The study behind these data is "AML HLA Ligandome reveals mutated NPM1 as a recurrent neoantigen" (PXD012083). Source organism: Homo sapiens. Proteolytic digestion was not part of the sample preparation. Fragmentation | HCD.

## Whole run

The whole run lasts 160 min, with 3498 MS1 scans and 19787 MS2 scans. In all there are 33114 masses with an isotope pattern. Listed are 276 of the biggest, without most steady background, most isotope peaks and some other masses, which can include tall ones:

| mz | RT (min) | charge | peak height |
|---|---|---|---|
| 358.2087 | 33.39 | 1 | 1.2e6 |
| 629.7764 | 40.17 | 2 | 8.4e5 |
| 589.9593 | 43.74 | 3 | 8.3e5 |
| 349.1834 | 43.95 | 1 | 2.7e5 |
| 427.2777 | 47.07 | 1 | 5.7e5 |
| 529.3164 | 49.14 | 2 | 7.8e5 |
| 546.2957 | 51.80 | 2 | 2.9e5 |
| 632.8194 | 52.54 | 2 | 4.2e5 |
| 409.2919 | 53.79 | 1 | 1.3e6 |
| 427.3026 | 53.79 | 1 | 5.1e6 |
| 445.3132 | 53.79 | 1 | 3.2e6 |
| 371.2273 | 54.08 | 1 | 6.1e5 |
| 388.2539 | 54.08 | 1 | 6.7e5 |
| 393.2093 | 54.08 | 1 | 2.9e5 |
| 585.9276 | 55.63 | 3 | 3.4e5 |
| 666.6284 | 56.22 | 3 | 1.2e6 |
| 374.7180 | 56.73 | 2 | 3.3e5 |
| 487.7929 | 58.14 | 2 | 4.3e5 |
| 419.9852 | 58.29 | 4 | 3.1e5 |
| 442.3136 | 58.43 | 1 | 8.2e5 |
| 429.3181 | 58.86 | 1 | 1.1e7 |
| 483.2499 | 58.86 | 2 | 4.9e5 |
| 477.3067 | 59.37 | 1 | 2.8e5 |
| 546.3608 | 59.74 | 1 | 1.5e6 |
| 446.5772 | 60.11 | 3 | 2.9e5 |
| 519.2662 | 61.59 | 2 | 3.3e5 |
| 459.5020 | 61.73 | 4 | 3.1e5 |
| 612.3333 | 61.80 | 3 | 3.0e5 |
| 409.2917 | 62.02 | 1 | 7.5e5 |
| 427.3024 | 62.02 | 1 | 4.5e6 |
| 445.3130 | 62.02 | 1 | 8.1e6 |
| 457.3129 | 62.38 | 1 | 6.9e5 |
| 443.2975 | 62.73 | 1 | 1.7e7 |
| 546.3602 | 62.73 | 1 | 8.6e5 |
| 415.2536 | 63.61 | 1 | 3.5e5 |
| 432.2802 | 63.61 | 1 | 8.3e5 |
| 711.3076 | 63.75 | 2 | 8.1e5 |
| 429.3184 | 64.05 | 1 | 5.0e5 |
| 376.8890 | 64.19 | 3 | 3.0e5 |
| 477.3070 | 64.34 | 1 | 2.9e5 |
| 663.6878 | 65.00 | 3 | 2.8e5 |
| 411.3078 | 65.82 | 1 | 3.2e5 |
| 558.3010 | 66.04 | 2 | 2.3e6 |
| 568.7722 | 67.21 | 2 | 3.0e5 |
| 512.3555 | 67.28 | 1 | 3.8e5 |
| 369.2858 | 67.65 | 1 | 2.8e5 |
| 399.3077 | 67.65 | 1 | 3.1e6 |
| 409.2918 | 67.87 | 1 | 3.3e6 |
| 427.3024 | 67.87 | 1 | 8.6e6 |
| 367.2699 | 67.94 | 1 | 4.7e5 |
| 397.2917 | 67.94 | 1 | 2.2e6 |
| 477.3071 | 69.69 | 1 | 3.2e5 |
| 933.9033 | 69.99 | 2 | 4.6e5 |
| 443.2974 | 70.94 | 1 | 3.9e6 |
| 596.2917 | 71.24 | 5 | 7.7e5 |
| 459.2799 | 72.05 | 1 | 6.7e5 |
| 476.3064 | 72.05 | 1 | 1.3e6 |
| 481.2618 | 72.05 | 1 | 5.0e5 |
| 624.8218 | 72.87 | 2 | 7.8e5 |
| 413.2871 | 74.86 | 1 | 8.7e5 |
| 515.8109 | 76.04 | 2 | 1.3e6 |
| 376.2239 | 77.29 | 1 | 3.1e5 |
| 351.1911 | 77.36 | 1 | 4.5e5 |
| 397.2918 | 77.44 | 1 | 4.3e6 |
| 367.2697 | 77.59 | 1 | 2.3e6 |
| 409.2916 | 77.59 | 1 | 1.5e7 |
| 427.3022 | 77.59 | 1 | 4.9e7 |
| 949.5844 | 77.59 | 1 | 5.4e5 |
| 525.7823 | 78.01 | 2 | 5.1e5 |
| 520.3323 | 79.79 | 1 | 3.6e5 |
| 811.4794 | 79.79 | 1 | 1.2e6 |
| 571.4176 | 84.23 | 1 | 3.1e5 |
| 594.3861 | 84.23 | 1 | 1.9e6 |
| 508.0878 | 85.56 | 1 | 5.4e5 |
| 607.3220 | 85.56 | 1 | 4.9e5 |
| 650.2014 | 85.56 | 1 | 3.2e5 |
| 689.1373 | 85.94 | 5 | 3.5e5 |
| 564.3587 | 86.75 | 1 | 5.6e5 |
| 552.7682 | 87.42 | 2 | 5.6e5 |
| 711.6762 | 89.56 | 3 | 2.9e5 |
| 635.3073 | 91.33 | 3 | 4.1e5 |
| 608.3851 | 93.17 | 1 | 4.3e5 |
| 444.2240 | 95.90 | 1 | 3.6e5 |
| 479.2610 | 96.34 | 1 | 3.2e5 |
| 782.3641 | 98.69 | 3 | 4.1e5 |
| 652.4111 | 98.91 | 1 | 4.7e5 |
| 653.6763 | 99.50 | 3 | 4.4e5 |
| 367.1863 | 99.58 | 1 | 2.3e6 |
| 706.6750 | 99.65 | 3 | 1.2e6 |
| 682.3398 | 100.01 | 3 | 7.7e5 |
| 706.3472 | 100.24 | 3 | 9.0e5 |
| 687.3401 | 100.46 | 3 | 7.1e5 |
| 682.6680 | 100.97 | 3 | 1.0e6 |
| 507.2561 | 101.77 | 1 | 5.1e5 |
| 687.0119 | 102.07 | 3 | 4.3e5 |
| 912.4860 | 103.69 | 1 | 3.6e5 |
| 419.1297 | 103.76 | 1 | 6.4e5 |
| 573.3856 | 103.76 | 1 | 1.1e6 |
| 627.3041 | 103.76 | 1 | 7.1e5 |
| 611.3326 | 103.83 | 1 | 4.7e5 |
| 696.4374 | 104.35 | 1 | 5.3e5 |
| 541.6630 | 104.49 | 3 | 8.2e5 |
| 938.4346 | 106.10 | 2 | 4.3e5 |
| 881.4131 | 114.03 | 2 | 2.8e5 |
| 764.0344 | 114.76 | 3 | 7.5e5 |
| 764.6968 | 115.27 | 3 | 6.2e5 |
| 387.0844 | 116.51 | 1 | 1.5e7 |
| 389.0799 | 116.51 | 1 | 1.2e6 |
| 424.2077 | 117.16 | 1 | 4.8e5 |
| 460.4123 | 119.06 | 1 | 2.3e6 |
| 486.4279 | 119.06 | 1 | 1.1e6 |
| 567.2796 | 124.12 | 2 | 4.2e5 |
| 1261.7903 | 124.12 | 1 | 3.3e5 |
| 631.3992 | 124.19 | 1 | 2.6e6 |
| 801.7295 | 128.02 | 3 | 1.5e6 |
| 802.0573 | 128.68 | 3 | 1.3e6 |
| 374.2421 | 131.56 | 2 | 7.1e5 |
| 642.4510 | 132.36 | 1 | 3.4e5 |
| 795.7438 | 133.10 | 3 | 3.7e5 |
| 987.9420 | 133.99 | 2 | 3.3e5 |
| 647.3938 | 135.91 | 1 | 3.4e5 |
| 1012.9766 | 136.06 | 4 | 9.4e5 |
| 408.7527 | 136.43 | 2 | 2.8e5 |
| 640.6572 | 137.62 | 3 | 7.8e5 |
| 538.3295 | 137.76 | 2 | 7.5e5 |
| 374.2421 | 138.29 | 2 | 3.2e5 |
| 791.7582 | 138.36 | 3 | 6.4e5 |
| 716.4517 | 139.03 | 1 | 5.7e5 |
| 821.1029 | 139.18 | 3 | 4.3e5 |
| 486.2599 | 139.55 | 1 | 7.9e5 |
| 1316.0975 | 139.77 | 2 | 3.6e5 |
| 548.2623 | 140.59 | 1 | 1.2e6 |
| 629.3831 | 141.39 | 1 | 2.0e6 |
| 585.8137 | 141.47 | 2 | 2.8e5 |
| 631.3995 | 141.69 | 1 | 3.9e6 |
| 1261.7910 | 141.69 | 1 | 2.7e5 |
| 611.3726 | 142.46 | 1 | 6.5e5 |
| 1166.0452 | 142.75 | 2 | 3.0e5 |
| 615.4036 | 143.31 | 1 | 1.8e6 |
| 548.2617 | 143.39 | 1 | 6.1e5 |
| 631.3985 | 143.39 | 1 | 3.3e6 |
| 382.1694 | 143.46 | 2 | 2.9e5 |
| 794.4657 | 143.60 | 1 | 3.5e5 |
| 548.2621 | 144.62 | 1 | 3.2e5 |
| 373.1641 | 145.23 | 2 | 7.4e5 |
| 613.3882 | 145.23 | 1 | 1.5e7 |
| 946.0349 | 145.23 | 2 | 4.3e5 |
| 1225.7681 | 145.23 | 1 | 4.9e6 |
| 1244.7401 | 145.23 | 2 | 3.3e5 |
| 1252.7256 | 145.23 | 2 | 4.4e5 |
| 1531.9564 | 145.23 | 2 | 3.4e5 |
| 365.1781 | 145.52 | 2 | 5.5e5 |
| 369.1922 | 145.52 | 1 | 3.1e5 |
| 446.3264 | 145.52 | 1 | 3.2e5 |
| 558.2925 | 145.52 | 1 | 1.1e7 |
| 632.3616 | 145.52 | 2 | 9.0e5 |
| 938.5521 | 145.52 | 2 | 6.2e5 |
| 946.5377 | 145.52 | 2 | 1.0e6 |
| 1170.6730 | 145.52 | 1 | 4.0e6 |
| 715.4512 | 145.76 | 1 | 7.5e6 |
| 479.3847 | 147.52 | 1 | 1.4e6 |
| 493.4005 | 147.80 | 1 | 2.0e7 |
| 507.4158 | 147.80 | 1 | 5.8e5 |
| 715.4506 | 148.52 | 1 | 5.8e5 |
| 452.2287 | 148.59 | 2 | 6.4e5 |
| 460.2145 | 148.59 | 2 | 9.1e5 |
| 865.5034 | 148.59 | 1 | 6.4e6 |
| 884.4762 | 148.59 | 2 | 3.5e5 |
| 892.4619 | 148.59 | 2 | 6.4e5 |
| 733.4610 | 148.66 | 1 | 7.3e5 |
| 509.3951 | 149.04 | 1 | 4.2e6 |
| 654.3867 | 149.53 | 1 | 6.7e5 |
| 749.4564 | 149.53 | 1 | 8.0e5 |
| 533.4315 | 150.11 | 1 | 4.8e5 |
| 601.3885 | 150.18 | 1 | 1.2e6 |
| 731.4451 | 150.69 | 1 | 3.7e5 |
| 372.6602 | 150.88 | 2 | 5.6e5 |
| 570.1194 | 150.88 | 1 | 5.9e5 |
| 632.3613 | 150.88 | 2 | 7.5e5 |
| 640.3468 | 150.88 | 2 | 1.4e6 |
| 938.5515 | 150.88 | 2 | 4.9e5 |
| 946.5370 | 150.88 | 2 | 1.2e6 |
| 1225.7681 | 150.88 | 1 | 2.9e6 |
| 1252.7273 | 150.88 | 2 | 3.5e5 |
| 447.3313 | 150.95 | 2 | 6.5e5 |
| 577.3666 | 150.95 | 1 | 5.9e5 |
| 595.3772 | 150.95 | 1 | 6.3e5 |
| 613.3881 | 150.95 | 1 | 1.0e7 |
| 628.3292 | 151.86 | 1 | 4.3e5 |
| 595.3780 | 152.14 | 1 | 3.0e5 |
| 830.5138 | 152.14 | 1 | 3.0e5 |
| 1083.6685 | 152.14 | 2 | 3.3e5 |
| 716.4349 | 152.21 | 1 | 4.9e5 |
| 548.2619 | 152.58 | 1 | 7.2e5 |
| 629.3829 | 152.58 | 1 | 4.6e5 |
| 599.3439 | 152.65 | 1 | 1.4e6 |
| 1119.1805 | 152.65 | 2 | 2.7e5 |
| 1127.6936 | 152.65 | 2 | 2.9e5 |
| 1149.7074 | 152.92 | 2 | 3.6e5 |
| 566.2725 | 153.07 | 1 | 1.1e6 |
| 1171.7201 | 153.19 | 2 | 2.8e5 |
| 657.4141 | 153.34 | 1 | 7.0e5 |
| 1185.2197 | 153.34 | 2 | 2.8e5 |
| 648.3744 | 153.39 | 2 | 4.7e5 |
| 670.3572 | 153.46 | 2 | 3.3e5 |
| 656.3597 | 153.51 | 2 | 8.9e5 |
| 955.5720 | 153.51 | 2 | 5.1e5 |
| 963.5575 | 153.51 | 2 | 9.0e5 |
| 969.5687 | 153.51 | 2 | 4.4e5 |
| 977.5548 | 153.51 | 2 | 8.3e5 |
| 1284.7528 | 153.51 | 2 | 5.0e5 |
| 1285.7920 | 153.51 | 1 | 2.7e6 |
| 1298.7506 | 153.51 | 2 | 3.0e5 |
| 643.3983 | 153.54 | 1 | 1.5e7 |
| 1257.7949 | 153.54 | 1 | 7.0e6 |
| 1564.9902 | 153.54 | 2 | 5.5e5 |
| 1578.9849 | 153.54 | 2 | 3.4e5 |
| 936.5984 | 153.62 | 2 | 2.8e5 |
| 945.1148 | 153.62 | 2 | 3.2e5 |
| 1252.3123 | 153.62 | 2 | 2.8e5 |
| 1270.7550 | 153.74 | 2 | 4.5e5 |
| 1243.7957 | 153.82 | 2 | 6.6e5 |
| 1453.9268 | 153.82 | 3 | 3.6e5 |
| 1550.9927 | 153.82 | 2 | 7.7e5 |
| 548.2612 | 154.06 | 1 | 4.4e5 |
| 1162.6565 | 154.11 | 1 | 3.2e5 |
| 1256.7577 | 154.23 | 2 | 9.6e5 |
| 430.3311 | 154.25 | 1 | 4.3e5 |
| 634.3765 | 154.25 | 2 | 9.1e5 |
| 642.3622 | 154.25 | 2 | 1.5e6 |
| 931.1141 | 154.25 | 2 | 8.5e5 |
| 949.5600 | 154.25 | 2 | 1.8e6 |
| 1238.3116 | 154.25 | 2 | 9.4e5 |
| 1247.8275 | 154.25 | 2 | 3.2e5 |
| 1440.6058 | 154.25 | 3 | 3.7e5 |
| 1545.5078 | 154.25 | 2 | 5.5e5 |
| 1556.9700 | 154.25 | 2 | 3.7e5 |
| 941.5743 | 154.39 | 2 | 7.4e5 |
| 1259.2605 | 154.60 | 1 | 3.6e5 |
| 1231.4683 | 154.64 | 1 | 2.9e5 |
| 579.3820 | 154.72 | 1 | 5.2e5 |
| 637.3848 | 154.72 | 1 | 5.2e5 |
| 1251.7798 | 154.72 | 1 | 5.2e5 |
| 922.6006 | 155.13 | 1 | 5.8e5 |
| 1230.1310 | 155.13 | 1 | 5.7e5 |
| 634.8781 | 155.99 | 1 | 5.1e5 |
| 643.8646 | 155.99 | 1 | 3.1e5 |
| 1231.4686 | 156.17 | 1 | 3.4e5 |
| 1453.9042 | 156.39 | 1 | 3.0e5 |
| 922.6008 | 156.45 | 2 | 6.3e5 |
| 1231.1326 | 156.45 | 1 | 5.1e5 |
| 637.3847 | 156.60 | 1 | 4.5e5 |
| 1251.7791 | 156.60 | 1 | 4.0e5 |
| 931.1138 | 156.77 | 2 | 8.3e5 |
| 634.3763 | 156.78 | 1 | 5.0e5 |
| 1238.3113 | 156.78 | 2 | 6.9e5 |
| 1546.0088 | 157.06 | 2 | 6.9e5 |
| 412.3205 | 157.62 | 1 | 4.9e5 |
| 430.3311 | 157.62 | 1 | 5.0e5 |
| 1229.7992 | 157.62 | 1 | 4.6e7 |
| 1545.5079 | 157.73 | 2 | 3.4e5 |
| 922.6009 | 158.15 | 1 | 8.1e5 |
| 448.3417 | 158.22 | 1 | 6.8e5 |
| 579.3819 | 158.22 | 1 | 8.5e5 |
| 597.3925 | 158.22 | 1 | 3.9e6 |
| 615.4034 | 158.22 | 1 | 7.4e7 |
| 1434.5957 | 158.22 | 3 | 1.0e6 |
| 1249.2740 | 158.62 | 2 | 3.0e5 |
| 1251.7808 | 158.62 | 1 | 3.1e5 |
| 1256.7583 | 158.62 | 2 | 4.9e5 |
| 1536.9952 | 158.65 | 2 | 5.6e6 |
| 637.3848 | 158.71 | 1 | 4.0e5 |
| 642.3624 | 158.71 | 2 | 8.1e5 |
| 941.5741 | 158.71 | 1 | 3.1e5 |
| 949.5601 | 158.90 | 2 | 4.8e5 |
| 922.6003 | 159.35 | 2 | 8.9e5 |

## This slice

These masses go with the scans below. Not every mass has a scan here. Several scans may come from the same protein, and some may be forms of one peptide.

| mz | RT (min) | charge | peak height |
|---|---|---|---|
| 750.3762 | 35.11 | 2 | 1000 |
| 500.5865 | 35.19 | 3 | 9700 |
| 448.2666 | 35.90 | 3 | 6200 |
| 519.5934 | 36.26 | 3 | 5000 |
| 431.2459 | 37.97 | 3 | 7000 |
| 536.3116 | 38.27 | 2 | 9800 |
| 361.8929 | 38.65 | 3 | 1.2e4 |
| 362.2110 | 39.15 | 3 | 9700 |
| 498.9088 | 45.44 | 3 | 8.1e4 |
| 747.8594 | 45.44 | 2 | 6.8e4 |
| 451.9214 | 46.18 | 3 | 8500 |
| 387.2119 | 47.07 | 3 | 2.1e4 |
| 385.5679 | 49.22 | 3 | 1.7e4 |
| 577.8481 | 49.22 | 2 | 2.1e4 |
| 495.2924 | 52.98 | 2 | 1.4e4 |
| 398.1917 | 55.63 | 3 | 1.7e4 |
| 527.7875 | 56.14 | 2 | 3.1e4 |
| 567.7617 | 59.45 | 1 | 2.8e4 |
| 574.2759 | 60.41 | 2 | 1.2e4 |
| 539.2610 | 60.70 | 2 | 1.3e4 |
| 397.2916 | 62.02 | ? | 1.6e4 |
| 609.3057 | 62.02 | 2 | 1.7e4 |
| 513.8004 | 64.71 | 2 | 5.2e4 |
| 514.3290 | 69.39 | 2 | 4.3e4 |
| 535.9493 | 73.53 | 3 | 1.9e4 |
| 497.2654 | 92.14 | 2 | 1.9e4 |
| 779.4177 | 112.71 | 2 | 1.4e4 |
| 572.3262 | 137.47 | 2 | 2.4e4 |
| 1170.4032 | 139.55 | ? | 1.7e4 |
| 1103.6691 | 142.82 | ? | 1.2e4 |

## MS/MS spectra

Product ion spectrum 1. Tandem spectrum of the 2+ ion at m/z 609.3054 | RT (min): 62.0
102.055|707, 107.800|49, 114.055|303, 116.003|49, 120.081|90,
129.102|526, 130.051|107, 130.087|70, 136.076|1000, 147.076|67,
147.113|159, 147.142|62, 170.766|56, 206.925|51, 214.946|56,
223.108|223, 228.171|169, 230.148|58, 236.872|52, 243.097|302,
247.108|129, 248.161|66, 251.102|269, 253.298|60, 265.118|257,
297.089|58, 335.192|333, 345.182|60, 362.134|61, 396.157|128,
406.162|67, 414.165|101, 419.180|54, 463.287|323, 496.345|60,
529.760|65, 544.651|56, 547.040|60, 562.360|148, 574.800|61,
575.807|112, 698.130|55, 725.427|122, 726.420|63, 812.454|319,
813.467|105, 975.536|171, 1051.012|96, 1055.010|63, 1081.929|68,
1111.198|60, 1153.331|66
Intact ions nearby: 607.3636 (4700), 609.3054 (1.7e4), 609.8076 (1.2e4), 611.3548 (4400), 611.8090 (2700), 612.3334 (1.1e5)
Peaks accounted for:
imm E: 102.055
b1: 114.055
y1-18: 129.102
y1-17: 130.087
imm Y: 136.076
y1: 147.113
internal YS-28: 223.108
internal VK: 228.171
y2-18: 230.148
b2: 243.097
y2: 248.161
internal YS: 251.102
y3: 335.192
internal YSY-18: 396.157
b3: 406.162
internal YSY: 414.165
y4: 463.287
y5: 562.360
y6: 725.427
y7: 812.454
Top hit: [Acetyl]-AEYSYVKSTK (prob. 0.99)
Protein: Protein FRG1 (FRG1, Q14331)

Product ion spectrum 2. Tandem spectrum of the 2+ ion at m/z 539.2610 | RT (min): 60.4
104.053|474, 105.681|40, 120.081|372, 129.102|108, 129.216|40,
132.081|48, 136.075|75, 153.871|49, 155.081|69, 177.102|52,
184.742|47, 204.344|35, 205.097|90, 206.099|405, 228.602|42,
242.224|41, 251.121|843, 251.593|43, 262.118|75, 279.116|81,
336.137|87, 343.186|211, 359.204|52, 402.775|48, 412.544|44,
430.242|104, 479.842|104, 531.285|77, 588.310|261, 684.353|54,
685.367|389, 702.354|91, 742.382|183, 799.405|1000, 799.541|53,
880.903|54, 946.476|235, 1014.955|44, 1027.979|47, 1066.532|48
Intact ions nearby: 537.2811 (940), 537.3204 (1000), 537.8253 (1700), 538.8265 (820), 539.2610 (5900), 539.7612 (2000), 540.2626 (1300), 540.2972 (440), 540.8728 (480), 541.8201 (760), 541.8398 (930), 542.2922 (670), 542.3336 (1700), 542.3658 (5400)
Peaks accounted for:
imm M: 104.053
imm F: 120.081
internal GP: 155.081
internal FG-28: 177.102
internal FG: 205.097
a2: 251.121
internal FGG: 262.118
b2: 279.116
b3: 336.137
y7^2+: 343.186
y3: 359.204
y4: 430.242
y5: 531.285
y6: 588.310
y7: 685.367
y8: 742.382
y9: 799.405
y10: 946.476
Top hit: MFGGPGTASRP (prob. 0.99)
Protein: Vimentin (VIM, P08670)

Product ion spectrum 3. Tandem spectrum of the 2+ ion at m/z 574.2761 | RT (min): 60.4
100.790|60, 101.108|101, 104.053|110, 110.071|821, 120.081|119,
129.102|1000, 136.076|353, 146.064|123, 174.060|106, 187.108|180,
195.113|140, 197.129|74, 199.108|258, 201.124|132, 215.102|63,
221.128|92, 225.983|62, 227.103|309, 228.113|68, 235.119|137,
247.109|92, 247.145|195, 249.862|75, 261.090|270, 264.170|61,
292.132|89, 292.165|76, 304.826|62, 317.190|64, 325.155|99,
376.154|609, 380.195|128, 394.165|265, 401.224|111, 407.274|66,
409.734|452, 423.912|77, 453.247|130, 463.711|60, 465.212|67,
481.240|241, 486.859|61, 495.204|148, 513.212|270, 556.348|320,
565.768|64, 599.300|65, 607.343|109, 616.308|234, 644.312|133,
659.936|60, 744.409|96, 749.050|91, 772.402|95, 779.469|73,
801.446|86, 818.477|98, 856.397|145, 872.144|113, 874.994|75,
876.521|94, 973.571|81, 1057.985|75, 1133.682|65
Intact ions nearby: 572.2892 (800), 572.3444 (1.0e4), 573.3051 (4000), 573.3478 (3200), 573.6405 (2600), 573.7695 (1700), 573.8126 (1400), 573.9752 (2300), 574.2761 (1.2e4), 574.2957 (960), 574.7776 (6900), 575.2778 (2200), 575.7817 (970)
Peaks accounted for:
a1: 101.108
imm M: 104.053
imm H: 110.071
imm Y: 136.076
y2-18: 261.090
a2: 264.170
b2: 292.165
y3: 376.154
internal EIH: 380.195
internal TEIH: 481.240
y4-18: 495.204
y4: 513.212
prec-17^2+: 565.768
a6: 744.409
b6: 772.402
y7: 856.397
Top hit: KYTEIHPEM (prob. 0.90)
Protein: ADP-ribosyl cyclase/cyclic ADP-ribose hydrolase 1 (CD38, P28907)

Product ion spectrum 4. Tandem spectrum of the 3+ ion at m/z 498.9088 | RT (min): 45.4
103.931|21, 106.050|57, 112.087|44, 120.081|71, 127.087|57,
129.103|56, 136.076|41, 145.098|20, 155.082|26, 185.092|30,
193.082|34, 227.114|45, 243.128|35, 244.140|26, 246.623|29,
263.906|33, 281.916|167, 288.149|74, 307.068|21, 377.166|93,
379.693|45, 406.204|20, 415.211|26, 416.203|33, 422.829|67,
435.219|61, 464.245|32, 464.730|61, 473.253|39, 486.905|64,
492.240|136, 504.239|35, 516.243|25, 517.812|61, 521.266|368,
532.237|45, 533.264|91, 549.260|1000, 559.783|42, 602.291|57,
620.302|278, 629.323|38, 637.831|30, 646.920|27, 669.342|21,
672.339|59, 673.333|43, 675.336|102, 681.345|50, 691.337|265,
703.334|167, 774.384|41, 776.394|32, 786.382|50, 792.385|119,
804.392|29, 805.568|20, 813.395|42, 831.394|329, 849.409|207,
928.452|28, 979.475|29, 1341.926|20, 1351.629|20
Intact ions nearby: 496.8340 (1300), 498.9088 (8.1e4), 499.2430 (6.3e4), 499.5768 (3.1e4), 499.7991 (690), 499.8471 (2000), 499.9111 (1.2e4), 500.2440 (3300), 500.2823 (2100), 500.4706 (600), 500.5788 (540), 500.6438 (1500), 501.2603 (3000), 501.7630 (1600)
Peaks accounted for:
y1: 106.050
imm R-17: 112.087
imm F: 120.081
internal GP-28: 127.087
internal GP: 155.082
internal PS: 185.092
y2: 193.082
internal SR: 244.140
b4^2+: 246.623
b2: 288.149
y4: 377.166
y9-18^2+: 416.203
b3: 435.219
a4: 464.245
y10-18^2+: 464.730
b4: 492.240
y5-17: 516.243
a5: 521.266
b5-17: 532.237
y5: 533.264
b5: 549.260
b11^2+: 559.783
y6-18: 602.291
y6: 620.302
y7-18: 673.333
a7: 675.336
y7: 691.337
b7: 703.334
y8-18: 774.384
a8: 776.394
b8-18: 786.382
y8: 792.385
b8: 804.392
y9-18: 831.394
y9: 849.409
y10-18: 928.452
Top hit: RMFGGPGTASRPSSS (prob. 0.99)
Protein: Vimentin (VIM, P08670)

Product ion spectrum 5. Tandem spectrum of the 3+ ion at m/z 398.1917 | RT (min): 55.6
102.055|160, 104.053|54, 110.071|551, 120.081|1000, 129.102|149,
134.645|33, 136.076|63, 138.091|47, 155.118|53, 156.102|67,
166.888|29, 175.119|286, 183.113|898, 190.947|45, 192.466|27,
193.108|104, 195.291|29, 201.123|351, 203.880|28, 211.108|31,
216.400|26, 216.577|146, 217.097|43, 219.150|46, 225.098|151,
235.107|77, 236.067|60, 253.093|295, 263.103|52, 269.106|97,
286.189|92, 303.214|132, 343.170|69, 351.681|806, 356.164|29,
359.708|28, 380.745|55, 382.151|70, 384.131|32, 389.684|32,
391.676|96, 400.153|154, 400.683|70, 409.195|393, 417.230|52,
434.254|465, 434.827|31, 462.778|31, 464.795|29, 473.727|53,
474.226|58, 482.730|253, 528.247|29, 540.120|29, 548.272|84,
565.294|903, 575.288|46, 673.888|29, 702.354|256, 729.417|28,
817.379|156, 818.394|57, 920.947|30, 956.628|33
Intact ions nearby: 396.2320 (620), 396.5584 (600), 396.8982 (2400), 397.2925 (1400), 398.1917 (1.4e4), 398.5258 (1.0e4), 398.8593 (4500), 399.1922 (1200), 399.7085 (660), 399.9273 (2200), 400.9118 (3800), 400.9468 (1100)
Peaks accounted for:
a1: 102.055
imm M: 104.053
imm H: 110.071
imm F: 120.081
y1: 175.119
a2: 201.123
b2-18: 211.108
internal DH-28: 225.098
internal FD-28: 235.107
internal DH: 253.093
internal FD: 263.103
internal HM: 269.106
y2-17: 286.189
y2: 303.214
y5-17^2+: 343.170
y5^2+: 351.681
internal DHM: 384.131
y6-17^2+: 400.683
y6^2+: 409.195
y3-17: 417.230
y3: 434.254
y7-18^2+: 473.727
y7-18^2+ isotope: 474.226
y7^2+: 482.730
y4-17: 548.272
y4: 565.294
y5: 702.354
y6: 817.379
Top hit: EVFDHMMKR (prob. 0.99)
Protein: Ubiquitin carboxyl-terminal hydrolase 9X (USP9X, Q93008) (or a close relative)

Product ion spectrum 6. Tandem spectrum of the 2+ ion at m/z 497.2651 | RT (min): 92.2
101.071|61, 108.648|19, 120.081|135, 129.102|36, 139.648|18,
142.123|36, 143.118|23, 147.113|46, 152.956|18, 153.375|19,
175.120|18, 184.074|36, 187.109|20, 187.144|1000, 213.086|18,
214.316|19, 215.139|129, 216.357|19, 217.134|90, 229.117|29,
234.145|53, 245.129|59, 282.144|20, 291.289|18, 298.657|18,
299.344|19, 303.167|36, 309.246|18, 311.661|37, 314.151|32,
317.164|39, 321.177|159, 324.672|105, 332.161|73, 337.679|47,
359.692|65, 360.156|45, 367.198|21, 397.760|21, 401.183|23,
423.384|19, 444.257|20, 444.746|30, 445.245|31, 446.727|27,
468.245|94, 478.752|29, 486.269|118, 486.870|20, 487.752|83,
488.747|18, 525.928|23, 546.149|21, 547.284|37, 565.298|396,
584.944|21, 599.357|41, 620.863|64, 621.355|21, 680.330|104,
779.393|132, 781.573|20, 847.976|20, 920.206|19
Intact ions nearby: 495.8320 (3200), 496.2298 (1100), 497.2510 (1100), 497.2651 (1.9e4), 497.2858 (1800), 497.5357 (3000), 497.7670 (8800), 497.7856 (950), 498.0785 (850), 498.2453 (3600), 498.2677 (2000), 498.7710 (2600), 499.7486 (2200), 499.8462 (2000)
Peaks accounted for:
imm F: 120.081
y1-18: 129.102
y1: 147.113
a2: 187.144
internal DP: 213.086
b2: 215.139
internal PF-28: 217.134
y2: 234.145
internal PF: 245.129
y3-18: 303.167
internal PFS-18: 314.151
y3: 321.177
internal PFS: 332.161
internal DPF: 360.156
y4: 468.245
y5-18: 547.284
y5: 565.298
y6: 680.330
y7: 779.393
Top hit: TIVDPFSSK (prob. 0.99)
Protein: Structural maintenance of chromosomes protein 3 (SMC3, Q9UQE7)

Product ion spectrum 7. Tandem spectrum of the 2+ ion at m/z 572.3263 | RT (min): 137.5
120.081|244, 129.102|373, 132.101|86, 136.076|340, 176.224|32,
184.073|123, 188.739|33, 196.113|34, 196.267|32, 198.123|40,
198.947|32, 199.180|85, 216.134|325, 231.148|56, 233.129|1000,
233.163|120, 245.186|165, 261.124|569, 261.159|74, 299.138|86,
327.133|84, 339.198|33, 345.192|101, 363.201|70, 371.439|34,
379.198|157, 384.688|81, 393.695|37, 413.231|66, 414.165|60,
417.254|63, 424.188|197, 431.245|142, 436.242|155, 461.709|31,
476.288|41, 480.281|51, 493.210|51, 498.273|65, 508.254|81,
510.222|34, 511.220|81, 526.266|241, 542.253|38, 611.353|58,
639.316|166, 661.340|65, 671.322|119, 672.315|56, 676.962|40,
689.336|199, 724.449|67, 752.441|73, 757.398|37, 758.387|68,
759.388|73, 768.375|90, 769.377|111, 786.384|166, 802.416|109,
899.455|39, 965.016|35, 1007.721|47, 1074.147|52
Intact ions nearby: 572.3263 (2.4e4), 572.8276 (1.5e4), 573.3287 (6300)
Peaks accounted for:
imm F: 120.081
y1: 132.101
imm Y: 136.076
internal SK-18: 198.123
internal SK: 216.134
a2: 233.129
internal FI-28: 233.163
y2: 245.186
b2: 261.124
internal FI: 261.159
internal YY-28: 299.138
internal YY: 327.133
internal SKF-18: 345.192
internal SKF: 363.201
internal YSK: 379.198
b6-18^2+: 384.688
b6^2+: 393.695
internal YYS: 414.165
b3: 424.188
internal SKFI: 476.288
b4-18: 493.210
b4: 511.220
internal YSKF: 526.266
b5: 639.316
a6: 758.387
b6-18: 768.375
b6: 786.384
Top hit: PYYSKFILI (prob. 0.99)
Protein: Origin recognition complex subunit 5 (ORC5, O43913)

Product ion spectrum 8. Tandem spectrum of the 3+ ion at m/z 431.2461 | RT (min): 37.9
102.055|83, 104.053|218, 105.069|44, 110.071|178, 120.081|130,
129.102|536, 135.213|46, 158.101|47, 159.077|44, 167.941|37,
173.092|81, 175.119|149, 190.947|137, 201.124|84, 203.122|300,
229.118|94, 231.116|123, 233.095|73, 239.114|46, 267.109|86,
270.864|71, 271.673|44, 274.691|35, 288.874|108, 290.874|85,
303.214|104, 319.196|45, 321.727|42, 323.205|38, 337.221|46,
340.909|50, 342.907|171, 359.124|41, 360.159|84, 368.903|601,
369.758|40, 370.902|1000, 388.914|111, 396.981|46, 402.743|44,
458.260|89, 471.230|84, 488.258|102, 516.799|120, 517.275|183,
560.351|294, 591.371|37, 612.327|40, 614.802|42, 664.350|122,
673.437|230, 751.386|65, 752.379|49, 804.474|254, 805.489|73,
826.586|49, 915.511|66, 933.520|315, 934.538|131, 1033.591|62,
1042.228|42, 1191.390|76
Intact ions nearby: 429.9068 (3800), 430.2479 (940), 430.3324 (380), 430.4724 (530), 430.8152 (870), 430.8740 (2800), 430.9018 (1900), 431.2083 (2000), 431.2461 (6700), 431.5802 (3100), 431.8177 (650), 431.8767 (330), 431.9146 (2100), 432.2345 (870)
Peaks accounted for:
imm E: 102.055
imm M: 104.053
y1: 175.119
y4-18^2+: 271.673
y2: 303.214
y5^2+: 337.221
internal MVE: 360.159
y6^2+: 402.743
y7-18^2+: 458.260
b4-17: 471.230
b4: 488.258
y8^2+: 516.799
y4: 560.351
y5: 673.437
y6: 804.474
y7-18: 915.511
y7: 933.520
Top hit: KMVEMLEKKR (prob. 0.99)
Protein: p21-activated protein kinase-interacting protein 1 (PAK1IP1, Q9NWT1)

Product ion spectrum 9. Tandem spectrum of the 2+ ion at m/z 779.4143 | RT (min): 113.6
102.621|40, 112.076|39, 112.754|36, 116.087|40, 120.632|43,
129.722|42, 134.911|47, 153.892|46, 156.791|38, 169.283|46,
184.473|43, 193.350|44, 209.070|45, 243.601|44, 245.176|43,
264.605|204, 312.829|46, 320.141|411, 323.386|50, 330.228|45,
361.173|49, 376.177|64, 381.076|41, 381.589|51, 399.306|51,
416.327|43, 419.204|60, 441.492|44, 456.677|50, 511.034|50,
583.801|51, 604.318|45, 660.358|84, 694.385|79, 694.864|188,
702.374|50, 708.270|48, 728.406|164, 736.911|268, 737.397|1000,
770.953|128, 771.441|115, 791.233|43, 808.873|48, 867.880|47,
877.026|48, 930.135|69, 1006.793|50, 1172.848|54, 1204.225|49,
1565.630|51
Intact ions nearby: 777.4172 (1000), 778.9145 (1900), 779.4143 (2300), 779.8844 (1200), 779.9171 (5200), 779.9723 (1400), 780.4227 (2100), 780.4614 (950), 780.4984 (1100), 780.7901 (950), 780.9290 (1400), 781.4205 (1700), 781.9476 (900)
Peaks accounted for: -
Top hit: unidentified

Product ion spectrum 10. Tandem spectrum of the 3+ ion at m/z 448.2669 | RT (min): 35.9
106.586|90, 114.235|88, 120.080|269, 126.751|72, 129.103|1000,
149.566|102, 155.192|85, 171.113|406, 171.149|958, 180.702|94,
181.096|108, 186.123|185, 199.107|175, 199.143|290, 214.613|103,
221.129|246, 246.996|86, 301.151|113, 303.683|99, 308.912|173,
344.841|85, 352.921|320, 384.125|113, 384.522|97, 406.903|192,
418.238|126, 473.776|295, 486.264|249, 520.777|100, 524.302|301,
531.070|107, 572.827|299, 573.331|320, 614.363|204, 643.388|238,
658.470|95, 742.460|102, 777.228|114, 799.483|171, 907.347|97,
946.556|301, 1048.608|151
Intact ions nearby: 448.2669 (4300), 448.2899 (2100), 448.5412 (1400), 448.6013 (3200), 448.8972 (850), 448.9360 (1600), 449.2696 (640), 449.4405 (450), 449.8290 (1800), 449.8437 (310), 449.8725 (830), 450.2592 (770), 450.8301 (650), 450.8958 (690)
Peaks accounted for:
imm F: 120.080
internal PT-28: 171.113
a2: 171.149
internal PT-18: 181.096
internal GK: 186.123
internal PT: 199.107
b2: 199.143
y3: 301.151
y9^2+: 473.776
y5: 486.264
y10^2+: 524.302
y11^2+: 572.827
y11^2+ isotope: 573.331
y6: 614.363
y7: 742.460
y8: 799.483
y9: 946.556
Top hit: VVPTFGKKKGPNA (prob. 0.99)
Protein: Ubiquitin-like FUBI-ribosomal protein eS30 fusion protein (FAU, P62861)

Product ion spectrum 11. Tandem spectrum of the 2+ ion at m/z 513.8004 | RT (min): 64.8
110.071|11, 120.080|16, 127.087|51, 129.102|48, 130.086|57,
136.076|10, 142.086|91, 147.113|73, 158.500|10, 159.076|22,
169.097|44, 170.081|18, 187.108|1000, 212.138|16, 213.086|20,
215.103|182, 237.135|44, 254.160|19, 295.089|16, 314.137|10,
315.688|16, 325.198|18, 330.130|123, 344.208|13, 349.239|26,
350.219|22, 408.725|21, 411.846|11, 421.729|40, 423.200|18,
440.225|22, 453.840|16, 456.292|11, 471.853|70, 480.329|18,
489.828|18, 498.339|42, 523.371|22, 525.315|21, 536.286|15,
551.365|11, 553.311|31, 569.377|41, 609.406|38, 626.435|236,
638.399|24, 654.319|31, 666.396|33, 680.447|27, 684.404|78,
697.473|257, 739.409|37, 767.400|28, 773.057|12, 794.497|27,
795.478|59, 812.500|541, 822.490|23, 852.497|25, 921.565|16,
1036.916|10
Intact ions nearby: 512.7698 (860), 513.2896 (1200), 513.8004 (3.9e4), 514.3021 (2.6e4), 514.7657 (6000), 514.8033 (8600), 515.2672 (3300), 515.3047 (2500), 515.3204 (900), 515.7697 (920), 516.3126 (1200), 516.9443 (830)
Peaks accounted for:
y1-18: 129.102
y1-17: 130.086
y1: 147.113
internal AP: 169.097
a2: 187.108
b2: 215.103
internal PR: 254.160
internal APR: 325.198
b3: 330.130
y6^2+: 349.239
internal DAPR: 440.225
y8^2+: 456.292
internal PRLL: 480.329
y5-17: 609.406
y5: 626.435
b6: 654.319
y6-17: 680.447
y6: 697.473
a7: 739.409
b7: 767.400
y7-18: 794.497
y7-17: 795.478
y7: 812.500
Top hit: DVDAPRLLK (prob. 0.99)
Protein: SEC14-like protein 1 (SEC14L1, Q92503)

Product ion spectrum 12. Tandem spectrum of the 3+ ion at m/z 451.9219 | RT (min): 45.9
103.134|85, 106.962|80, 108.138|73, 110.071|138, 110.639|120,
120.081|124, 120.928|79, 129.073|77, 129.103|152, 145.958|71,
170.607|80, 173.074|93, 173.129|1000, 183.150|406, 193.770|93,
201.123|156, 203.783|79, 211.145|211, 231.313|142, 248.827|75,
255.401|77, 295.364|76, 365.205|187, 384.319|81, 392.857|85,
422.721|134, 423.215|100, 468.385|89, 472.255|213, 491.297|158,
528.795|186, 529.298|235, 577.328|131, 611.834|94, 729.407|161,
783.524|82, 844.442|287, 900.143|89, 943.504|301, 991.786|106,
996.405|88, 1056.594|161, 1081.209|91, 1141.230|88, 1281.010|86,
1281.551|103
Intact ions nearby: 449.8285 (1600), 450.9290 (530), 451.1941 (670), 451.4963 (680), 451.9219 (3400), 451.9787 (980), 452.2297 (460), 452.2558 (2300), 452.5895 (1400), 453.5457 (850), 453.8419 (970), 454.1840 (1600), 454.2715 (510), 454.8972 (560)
Peaks accounted for:
imm H: 110.071
a2: 173.129
internal LP-28: 183.150
b2: 201.123
internal LP: 211.145
y6^2+: 365.205
y7^2+: 422.721
y8^2+: 472.255
y4: 491.297
y9^2+: 528.795
y9^2+ isotope: 529.298
y10^2+: 577.328
y6: 729.407
y7: 844.442
y8: 943.504
y9: 1056.594
Top hit: SLPLVDTHSKRT (prob. 0.99)
Protein: Vimentin (VIM, P08670)

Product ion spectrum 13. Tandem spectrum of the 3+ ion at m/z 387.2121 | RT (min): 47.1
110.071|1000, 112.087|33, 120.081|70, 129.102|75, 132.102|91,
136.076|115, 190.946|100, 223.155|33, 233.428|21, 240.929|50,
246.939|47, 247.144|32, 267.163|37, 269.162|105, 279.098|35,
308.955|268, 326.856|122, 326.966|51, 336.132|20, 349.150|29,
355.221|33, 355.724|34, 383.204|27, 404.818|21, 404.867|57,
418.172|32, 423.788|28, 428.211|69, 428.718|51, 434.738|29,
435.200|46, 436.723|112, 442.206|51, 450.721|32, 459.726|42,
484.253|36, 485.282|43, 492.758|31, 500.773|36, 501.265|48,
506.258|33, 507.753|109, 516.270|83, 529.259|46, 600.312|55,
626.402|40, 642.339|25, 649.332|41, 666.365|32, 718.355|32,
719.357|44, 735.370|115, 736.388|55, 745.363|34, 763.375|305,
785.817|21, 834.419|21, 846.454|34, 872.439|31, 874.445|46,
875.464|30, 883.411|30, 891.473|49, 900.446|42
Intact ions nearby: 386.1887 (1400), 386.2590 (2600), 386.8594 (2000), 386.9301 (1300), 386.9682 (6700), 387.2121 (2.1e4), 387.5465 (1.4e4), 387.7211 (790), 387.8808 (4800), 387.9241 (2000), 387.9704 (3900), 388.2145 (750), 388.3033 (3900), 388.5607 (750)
Peaks accounted for:
imm H: 110.071
imm R-17: 112.087
y1: 132.102
imm Y: 136.076
y2: 269.162
y3: 383.204
y7^2+: 434.738
internal YDR: 435.200
y4: 484.253
internal RITN: 485.282
b8-17^2+: 506.258
y8-17^2+: 507.753
y8^2+: 516.270
b7-17: 874.445
b7: 891.473
Top hit: KYDRITNHI (prob. 0.99)
Protein: DNA replication licensing factor MCM2 (MCM2, P49736)

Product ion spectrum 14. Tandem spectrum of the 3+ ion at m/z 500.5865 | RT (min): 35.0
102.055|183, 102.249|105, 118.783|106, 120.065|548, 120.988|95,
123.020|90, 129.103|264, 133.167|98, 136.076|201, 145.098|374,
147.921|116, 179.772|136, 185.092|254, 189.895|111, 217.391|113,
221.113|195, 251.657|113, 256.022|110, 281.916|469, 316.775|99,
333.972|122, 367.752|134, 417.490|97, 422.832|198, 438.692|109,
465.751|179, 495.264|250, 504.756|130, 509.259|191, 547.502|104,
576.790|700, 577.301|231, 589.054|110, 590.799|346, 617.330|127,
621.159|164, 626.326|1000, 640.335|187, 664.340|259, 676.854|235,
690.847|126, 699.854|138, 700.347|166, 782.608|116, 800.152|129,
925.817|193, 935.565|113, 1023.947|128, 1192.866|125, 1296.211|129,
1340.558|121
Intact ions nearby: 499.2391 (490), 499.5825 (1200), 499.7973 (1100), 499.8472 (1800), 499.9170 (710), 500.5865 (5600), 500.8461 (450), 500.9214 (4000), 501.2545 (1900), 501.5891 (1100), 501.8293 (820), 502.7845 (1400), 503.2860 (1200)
Peaks accounted for:
y1-18: 102.055
y1: 120.065
imm Y: 136.076
a2: 145.098
y2: 221.113
b9^2+: 465.751
b5-18: 495.264
b10^2+: 509.259
b11^2+: 590.799
b12^2+: 640.335
y12^2+: 664.340
b13^2+: 690.847
y13^2+: 699.854
Top hit: TASRPSSSRSYVTT (prob. 0.99)
Protein: Vimentin (VIM, P08670)

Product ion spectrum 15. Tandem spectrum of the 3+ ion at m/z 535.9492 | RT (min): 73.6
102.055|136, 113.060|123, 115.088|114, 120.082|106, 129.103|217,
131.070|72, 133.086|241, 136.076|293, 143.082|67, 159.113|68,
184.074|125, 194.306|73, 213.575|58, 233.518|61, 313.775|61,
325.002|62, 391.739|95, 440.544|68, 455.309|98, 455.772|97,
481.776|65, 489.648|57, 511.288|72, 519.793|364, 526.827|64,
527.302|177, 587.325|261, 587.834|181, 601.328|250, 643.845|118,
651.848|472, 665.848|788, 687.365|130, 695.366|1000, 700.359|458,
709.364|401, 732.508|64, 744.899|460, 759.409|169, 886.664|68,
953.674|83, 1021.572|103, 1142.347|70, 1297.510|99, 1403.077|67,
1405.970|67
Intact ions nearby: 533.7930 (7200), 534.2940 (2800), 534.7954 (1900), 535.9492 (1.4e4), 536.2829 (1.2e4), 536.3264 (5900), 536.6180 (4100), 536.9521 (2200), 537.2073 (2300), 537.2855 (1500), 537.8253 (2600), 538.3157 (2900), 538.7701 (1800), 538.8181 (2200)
Peaks accounted for:
imm E: 102.055
a2: 115.088
imm Y: 136.076
b2: 143.082
b7^2+: 391.739
b8^2+: 455.772
b9-17^2+: 511.288
b9^2+: 519.793
b5: 527.302
b10^2+: 601.328
b11^2+: 665.848
b12-18^2+: 700.359
b12^2+: 709.364
b9-17: 1021.572
Top hit: AALRDVRQQYESVA (prob. 0.99)
Protein: Vimentin (VIM, P08670)

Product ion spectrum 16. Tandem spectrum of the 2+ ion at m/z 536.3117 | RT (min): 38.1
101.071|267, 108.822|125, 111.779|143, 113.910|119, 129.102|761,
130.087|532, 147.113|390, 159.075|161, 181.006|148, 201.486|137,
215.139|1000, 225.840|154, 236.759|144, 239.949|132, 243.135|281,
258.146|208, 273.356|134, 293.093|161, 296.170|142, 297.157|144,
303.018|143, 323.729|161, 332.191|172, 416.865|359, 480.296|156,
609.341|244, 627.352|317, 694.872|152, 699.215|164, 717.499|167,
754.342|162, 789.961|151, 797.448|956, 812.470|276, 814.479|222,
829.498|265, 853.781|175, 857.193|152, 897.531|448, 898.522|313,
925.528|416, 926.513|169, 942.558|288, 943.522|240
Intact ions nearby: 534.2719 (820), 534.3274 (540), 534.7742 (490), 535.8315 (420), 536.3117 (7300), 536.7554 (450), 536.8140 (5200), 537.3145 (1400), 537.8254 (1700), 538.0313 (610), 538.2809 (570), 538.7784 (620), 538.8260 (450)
Peaks accounted for:
imm Q: 101.071
y1-18: 129.102
y1-17: 130.087
y1: 147.113
a2: 215.139
b2: 243.135
y2-17: 258.146
y3: 332.191
b4-18: 480.296
b5-18: 609.341
b5: 627.352
b7: 797.448
y7-17: 812.470
y7: 829.498
b8: 925.528
y8: 942.558
Top hit: EIVREIGQK (prob. 0.99)
Protein: Condensin complex subunit 1 (NCAPD2, Q15021)

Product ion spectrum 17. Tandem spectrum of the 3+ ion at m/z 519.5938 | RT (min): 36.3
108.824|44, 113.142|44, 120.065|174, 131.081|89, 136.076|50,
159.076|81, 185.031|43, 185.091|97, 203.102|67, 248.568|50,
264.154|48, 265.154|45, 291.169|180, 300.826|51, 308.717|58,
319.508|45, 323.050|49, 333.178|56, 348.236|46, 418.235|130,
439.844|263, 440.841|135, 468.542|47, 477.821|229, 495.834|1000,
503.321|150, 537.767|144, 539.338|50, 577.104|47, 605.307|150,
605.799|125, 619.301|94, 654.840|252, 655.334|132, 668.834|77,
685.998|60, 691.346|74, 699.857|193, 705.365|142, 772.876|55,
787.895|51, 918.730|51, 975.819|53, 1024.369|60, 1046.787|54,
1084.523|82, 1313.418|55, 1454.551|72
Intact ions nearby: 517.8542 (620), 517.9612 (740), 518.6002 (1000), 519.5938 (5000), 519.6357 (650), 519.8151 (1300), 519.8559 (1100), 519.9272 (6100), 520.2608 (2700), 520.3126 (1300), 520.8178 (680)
Relative to scan 14, the neutral mass is about 57.02 Da heavier. Shared peaks include that scan's y1 and y13^2+. Shifted by that mass, divided by the ion's charge: that scan's b10^2+ to 537.767 (b11^2+ here), b11^2+ to 619.301 (b12^2+ here), b12^2+ to 668.834 (b13^2+ here).
Peaks accounted for:
y1: 120.065
a2: 131.081
imm Y: 136.076
b2: 159.076
y2-18: 203.102
b11^2+: 537.767
b12^2+: 619.301
y12-18^2+: 655.334
b13^2+: 668.834
y13-17^2+: 691.346
y13^2+: 699.857
y10: 1084.523
Top hit: GTASRPSSSRSYVTT (prob. 0.90)
Protein: Vimentin (VIM, P08670)

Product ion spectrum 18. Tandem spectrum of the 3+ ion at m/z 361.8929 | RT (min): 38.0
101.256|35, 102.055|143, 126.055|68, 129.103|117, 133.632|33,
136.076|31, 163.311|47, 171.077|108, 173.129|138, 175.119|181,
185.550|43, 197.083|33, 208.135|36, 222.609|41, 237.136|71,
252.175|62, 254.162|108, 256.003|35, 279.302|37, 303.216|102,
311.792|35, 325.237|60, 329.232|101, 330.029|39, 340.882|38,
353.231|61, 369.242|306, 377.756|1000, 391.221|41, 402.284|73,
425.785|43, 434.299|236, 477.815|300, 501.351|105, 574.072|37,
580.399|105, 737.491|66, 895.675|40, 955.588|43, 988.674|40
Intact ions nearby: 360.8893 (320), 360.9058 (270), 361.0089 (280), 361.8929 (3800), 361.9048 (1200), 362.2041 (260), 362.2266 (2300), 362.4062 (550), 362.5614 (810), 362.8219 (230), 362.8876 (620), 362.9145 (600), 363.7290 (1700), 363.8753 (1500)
Peaks accounted for:
a1: 102.055
y1: 175.119
y6^3+: 252.175
internal PR: 254.162
y2: 303.216
y5^2+: 329.232
internal PRV: 353.231
y6-17^2+: 369.242
y6^2+: 377.756
y3: 402.284
y7-17^2+: 425.785
y7^2+: 434.299
y8^2+: 477.815
y4: 501.351
Top hit: ESLPRVVKR (prob. 0.99)
Protein: Nucleosome assembly protein 1-like 1 (NAP1L1, P55209)

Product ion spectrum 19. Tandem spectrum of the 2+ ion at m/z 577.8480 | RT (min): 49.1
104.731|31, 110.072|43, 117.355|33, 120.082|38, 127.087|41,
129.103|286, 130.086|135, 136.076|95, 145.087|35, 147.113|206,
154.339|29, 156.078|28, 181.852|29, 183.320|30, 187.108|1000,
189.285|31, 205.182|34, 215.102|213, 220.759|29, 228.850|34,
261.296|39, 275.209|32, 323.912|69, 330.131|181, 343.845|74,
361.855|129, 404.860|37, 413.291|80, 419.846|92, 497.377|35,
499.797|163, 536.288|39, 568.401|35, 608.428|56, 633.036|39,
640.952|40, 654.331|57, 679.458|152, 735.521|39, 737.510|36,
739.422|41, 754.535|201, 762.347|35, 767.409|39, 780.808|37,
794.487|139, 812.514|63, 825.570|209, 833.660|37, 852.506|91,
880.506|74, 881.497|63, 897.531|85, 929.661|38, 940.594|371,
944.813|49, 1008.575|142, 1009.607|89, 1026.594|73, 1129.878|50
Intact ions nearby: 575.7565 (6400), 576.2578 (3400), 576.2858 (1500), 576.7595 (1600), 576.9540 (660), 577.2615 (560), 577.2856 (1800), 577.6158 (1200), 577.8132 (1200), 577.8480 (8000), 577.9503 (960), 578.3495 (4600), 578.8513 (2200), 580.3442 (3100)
Relative to scan 11, this peptide measures about 128.10 Da heavier. Shared peaks include scan 11's b2, b3, b6, b7 and y1. Shifted by that mass, divided by the ion's charge: scan 11's y5 to 754.535 (y6 here), y6 to 825.570 (y7 here), y6^2+ to 413.291 (y7^2+ here), y7 to 940.594 (y8 here).
Peaks accounted for:
y1-18: 129.103
y1-17: 130.086
y1: 147.113
a2: 187.108
b2: 215.102
y2: 275.209
b3: 330.131
y7^2+: 413.291
internal PRLLK: 608.428
b6: 654.331
y6-17: 737.510
y6: 754.535
b7: 767.409
y7: 825.570
b8: 880.506
y8: 940.594
b9: 1008.575
Top hit: DVDAPRLLKK (prob. 0.99)
Protein: SEC14-like protein 1 (SEC14L1, Q92503)

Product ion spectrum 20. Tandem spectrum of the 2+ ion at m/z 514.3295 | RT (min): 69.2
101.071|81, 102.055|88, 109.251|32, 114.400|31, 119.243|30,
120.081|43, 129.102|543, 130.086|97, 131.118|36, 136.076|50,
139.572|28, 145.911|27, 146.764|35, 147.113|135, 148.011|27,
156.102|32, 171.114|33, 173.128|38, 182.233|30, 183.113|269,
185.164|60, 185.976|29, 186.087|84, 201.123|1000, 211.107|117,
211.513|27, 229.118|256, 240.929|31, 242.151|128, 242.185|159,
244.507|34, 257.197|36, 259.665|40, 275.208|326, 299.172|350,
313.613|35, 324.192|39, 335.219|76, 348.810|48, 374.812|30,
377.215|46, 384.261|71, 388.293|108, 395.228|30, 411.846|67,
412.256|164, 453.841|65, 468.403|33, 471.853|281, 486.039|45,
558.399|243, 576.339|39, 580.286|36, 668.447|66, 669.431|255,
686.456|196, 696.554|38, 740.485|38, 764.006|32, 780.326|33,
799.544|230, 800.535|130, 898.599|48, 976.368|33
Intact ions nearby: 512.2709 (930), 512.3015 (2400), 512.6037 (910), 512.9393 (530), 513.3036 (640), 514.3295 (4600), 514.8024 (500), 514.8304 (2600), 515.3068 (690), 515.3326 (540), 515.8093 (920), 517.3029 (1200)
Peaks accounted for:
imm Q: 101.071
a1: 102.055
y1-18: 129.102
y1-17: 130.086
y1: 147.113
internal GL: 171.114
internal QG: 186.087
a2: 201.123
b2-18: 211.107
b2: 229.118
internal IQ: 242.151
internal LK: 242.185
y2-18: 257.197
y2: 275.208
internal IQG: 299.172
b3-18: 324.192
y6-17^2+: 335.219
y3: 388.293
internal IQGL: 412.256
y5: 558.399
y6-17: 669.431
y6: 686.456
y7: 799.544
y8: 898.599
Top hit: EVIQGLLKK (prob. 0.99)
Protein: Ras association domain-containing protein 5 (RASSF5, Q8WWW0)

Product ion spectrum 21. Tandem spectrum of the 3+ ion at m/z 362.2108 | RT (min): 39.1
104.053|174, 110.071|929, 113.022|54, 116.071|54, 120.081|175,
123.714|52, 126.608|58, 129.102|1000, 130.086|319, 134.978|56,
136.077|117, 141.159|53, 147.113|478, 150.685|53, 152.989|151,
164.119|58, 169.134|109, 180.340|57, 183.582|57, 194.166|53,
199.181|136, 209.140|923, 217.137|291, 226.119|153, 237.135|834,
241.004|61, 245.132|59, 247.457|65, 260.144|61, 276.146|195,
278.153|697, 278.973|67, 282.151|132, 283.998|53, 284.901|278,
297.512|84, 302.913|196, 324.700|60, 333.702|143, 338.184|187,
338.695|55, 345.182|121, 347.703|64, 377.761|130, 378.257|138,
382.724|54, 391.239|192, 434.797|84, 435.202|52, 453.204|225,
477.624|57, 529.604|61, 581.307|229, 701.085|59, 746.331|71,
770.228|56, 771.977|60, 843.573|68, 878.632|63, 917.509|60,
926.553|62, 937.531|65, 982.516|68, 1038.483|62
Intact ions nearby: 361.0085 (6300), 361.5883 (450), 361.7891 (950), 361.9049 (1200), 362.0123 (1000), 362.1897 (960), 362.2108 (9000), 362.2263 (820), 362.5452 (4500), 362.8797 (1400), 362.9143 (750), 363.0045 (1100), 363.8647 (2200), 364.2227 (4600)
Peaks accounted for:
imm M: 104.053
imm H: 110.071
y1-18: 129.102
y1-17: 130.086
y1: 147.113
a2: 209.140
internal IM-28: 217.137
b2: 237.135
internal IM: 245.132
y2-18: 260.144
y2: 278.153
b5-18^2+: 282.151
b3: 338.184
b6-18^2+: 338.695
b6^2+: 347.703
y3: 391.239
b4-18: 435.202
b4: 453.204
b5: 581.307
Top hit: HVTDKIIMK (prob. 0.99)
Protein: tRNA N6-adenosine threonylcarbamoyltransferase, mitochondrial (OSGEPL1, Q9H4B0)

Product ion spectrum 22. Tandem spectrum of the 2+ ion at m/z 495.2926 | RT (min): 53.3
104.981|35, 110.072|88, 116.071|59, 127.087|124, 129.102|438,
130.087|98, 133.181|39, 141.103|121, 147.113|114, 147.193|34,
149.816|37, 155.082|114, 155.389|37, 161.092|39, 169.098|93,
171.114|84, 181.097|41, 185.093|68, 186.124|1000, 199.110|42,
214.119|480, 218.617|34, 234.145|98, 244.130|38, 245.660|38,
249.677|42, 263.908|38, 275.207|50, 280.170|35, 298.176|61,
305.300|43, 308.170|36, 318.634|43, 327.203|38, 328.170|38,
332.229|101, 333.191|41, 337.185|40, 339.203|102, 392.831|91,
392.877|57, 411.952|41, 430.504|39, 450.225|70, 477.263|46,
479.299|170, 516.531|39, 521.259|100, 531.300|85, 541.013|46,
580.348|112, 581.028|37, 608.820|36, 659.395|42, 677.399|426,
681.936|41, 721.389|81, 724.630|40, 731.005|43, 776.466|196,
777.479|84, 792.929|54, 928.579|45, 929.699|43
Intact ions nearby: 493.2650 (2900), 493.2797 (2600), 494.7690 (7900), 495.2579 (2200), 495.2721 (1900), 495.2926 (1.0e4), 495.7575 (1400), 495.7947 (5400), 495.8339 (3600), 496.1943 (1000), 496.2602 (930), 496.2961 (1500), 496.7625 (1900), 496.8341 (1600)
Peaks accounted for:
y1-18: 129.102
y1-17: 130.087
y1: 147.113
internal PT-28: 171.114
internal PT-18: 181.097
a2: 186.124
internal PT: 199.110
b2: 214.119
y2: 275.207
internal VPT: 298.176
y3: 332.229
internal FGK: 333.191
y6^2+: 339.203
y4: 479.299
y5: 580.348
y6-18: 659.395
y6: 677.399
y7: 776.466
Top hit: NVVPTFGKK (prob. 0.99)
Protein: Ubiquitin-like FUBI-ribosomal protein eS30 fusion protein (FAU, P62861)

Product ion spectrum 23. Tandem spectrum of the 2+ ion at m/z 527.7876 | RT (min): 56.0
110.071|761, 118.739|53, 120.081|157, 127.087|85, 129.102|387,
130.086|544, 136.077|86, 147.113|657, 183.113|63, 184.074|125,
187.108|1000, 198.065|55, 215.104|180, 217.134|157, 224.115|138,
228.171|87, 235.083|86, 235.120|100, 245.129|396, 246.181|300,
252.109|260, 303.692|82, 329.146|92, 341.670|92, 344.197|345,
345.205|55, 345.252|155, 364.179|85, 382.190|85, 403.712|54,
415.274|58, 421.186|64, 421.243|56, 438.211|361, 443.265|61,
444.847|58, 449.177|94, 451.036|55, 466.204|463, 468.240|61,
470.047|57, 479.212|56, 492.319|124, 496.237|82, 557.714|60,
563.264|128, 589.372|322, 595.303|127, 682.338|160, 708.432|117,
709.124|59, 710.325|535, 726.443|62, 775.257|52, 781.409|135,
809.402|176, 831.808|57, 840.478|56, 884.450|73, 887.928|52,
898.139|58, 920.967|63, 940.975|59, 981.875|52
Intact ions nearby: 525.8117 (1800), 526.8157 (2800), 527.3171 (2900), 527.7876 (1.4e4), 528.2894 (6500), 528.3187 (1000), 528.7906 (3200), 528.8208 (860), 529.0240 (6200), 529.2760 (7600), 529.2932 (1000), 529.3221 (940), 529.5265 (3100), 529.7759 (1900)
Peaks accounted for:
imm H: 110.071
imm F: 120.081
y1-18: 129.102
y1-17: 130.086
y1: 147.113
a2: 187.108
b2: 215.104
internal PF-28: 217.134
internal NH-28: 224.115
y2-18: 228.171
internal HP: 235.120
internal PF: 245.129
y2: 246.181
internal NH: 252.109
b3: 329.146
internal PFV: 344.197
y3: 345.252
internal HPF: 382.190
a4: 438.211
internal PFVV: 443.265
b4-17: 449.177
b4: 466.204
y4: 492.319
b5: 563.264
y5: 589.372
b6: 710.325
y6: 726.443
b7: 809.402
y7: 840.478
Top hit: DVNHPFVVK (prob. 0.99)
Protein: Ribosomal protein S6 kinase alpha-1 (RPS6KA1, Q15418)

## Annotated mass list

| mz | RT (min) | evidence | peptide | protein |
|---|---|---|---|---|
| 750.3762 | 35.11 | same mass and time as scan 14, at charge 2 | TASRPSSSRSYVTT | VIM |
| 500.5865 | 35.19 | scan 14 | TASRPSSSRSYVTT | VIM |
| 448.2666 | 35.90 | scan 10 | VVPTFGKKKGPNA | FAU |
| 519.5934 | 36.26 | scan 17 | GTASRPSSSRSYVTT | VIM |
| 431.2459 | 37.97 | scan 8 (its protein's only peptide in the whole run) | KMVEMLEKKR | PAK1IP1 (rests on one peptide) |
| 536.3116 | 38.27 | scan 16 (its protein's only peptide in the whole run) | EIVREIGQK | NCAPD2 (rests on one peptide) |
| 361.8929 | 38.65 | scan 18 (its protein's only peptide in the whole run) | ESLPRVVKR | NAP1L1 (rests on one peptide) |
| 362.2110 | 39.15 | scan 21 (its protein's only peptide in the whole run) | HVTDKIIMK | OSGEPL1 (rests on one peptide) |
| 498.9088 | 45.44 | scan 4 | RMFGGPGTASRPSSS | VIM |
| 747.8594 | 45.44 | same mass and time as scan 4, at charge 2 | RMFGGPGTASRPSSS | VIM |
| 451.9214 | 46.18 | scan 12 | SLPLVDTHSKRT | VIM |
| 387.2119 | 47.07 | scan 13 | KYDRITNHI | MCM2 |
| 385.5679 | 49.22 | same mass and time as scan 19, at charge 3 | DVDAPRLLKK | SEC14L1 |
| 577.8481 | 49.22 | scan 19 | DVDAPRLLKK | SEC14L1 |
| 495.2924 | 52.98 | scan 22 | NVVPTFGKK | FAU |
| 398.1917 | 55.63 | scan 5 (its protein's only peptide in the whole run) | EVFDHMMKR | USP9X (or a close relative) (rests on one peptide) |
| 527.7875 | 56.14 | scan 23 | DVNHPFVVK | RPS6KA1 |
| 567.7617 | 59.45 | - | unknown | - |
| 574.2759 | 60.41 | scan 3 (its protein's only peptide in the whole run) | KYTEIHPEM | CD38 (rests on one peptide) |
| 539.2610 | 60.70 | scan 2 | MFGGPGTASRP | VIM |
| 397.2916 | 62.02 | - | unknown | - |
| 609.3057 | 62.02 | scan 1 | [Acetyl]-AEYSYVKSTK | FRG1 |
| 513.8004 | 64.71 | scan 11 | DVDAPRLLK | SEC14L1 |
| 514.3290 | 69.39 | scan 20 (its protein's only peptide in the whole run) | EVIQGLLKK | RASSF5 (rests on one peptide) |
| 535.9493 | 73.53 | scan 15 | AALRDVRQQYESVA | VIM |
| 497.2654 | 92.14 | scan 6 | TIVDPFSSK | SMC3 |
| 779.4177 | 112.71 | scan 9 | unknown | - |
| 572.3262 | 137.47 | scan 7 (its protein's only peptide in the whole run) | PYYSKFILI | ORC5 (rests on one peptide) |
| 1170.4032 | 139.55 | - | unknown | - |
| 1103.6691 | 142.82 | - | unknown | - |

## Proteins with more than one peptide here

- Scans 2, 4, 12, 14, 15 and 17: 6 peptides of Vimentin (VIM, P08670). These scans cover residues 13-33, 267-280 and 430-441 of its 466 residues.
- Scans 10 and 22: 2 peptides of Ubiquitin-like FUBI-ribosomal protein eS30 fusion protein (FAU, P62861). These scans cover residues 118-131 of its 133 residues.
- Scans 11 and 19: 2 peptides of SEC14-like protein 1 (SEC14L1, Q92503). These scans cover residues 62-71 of its 715 residues.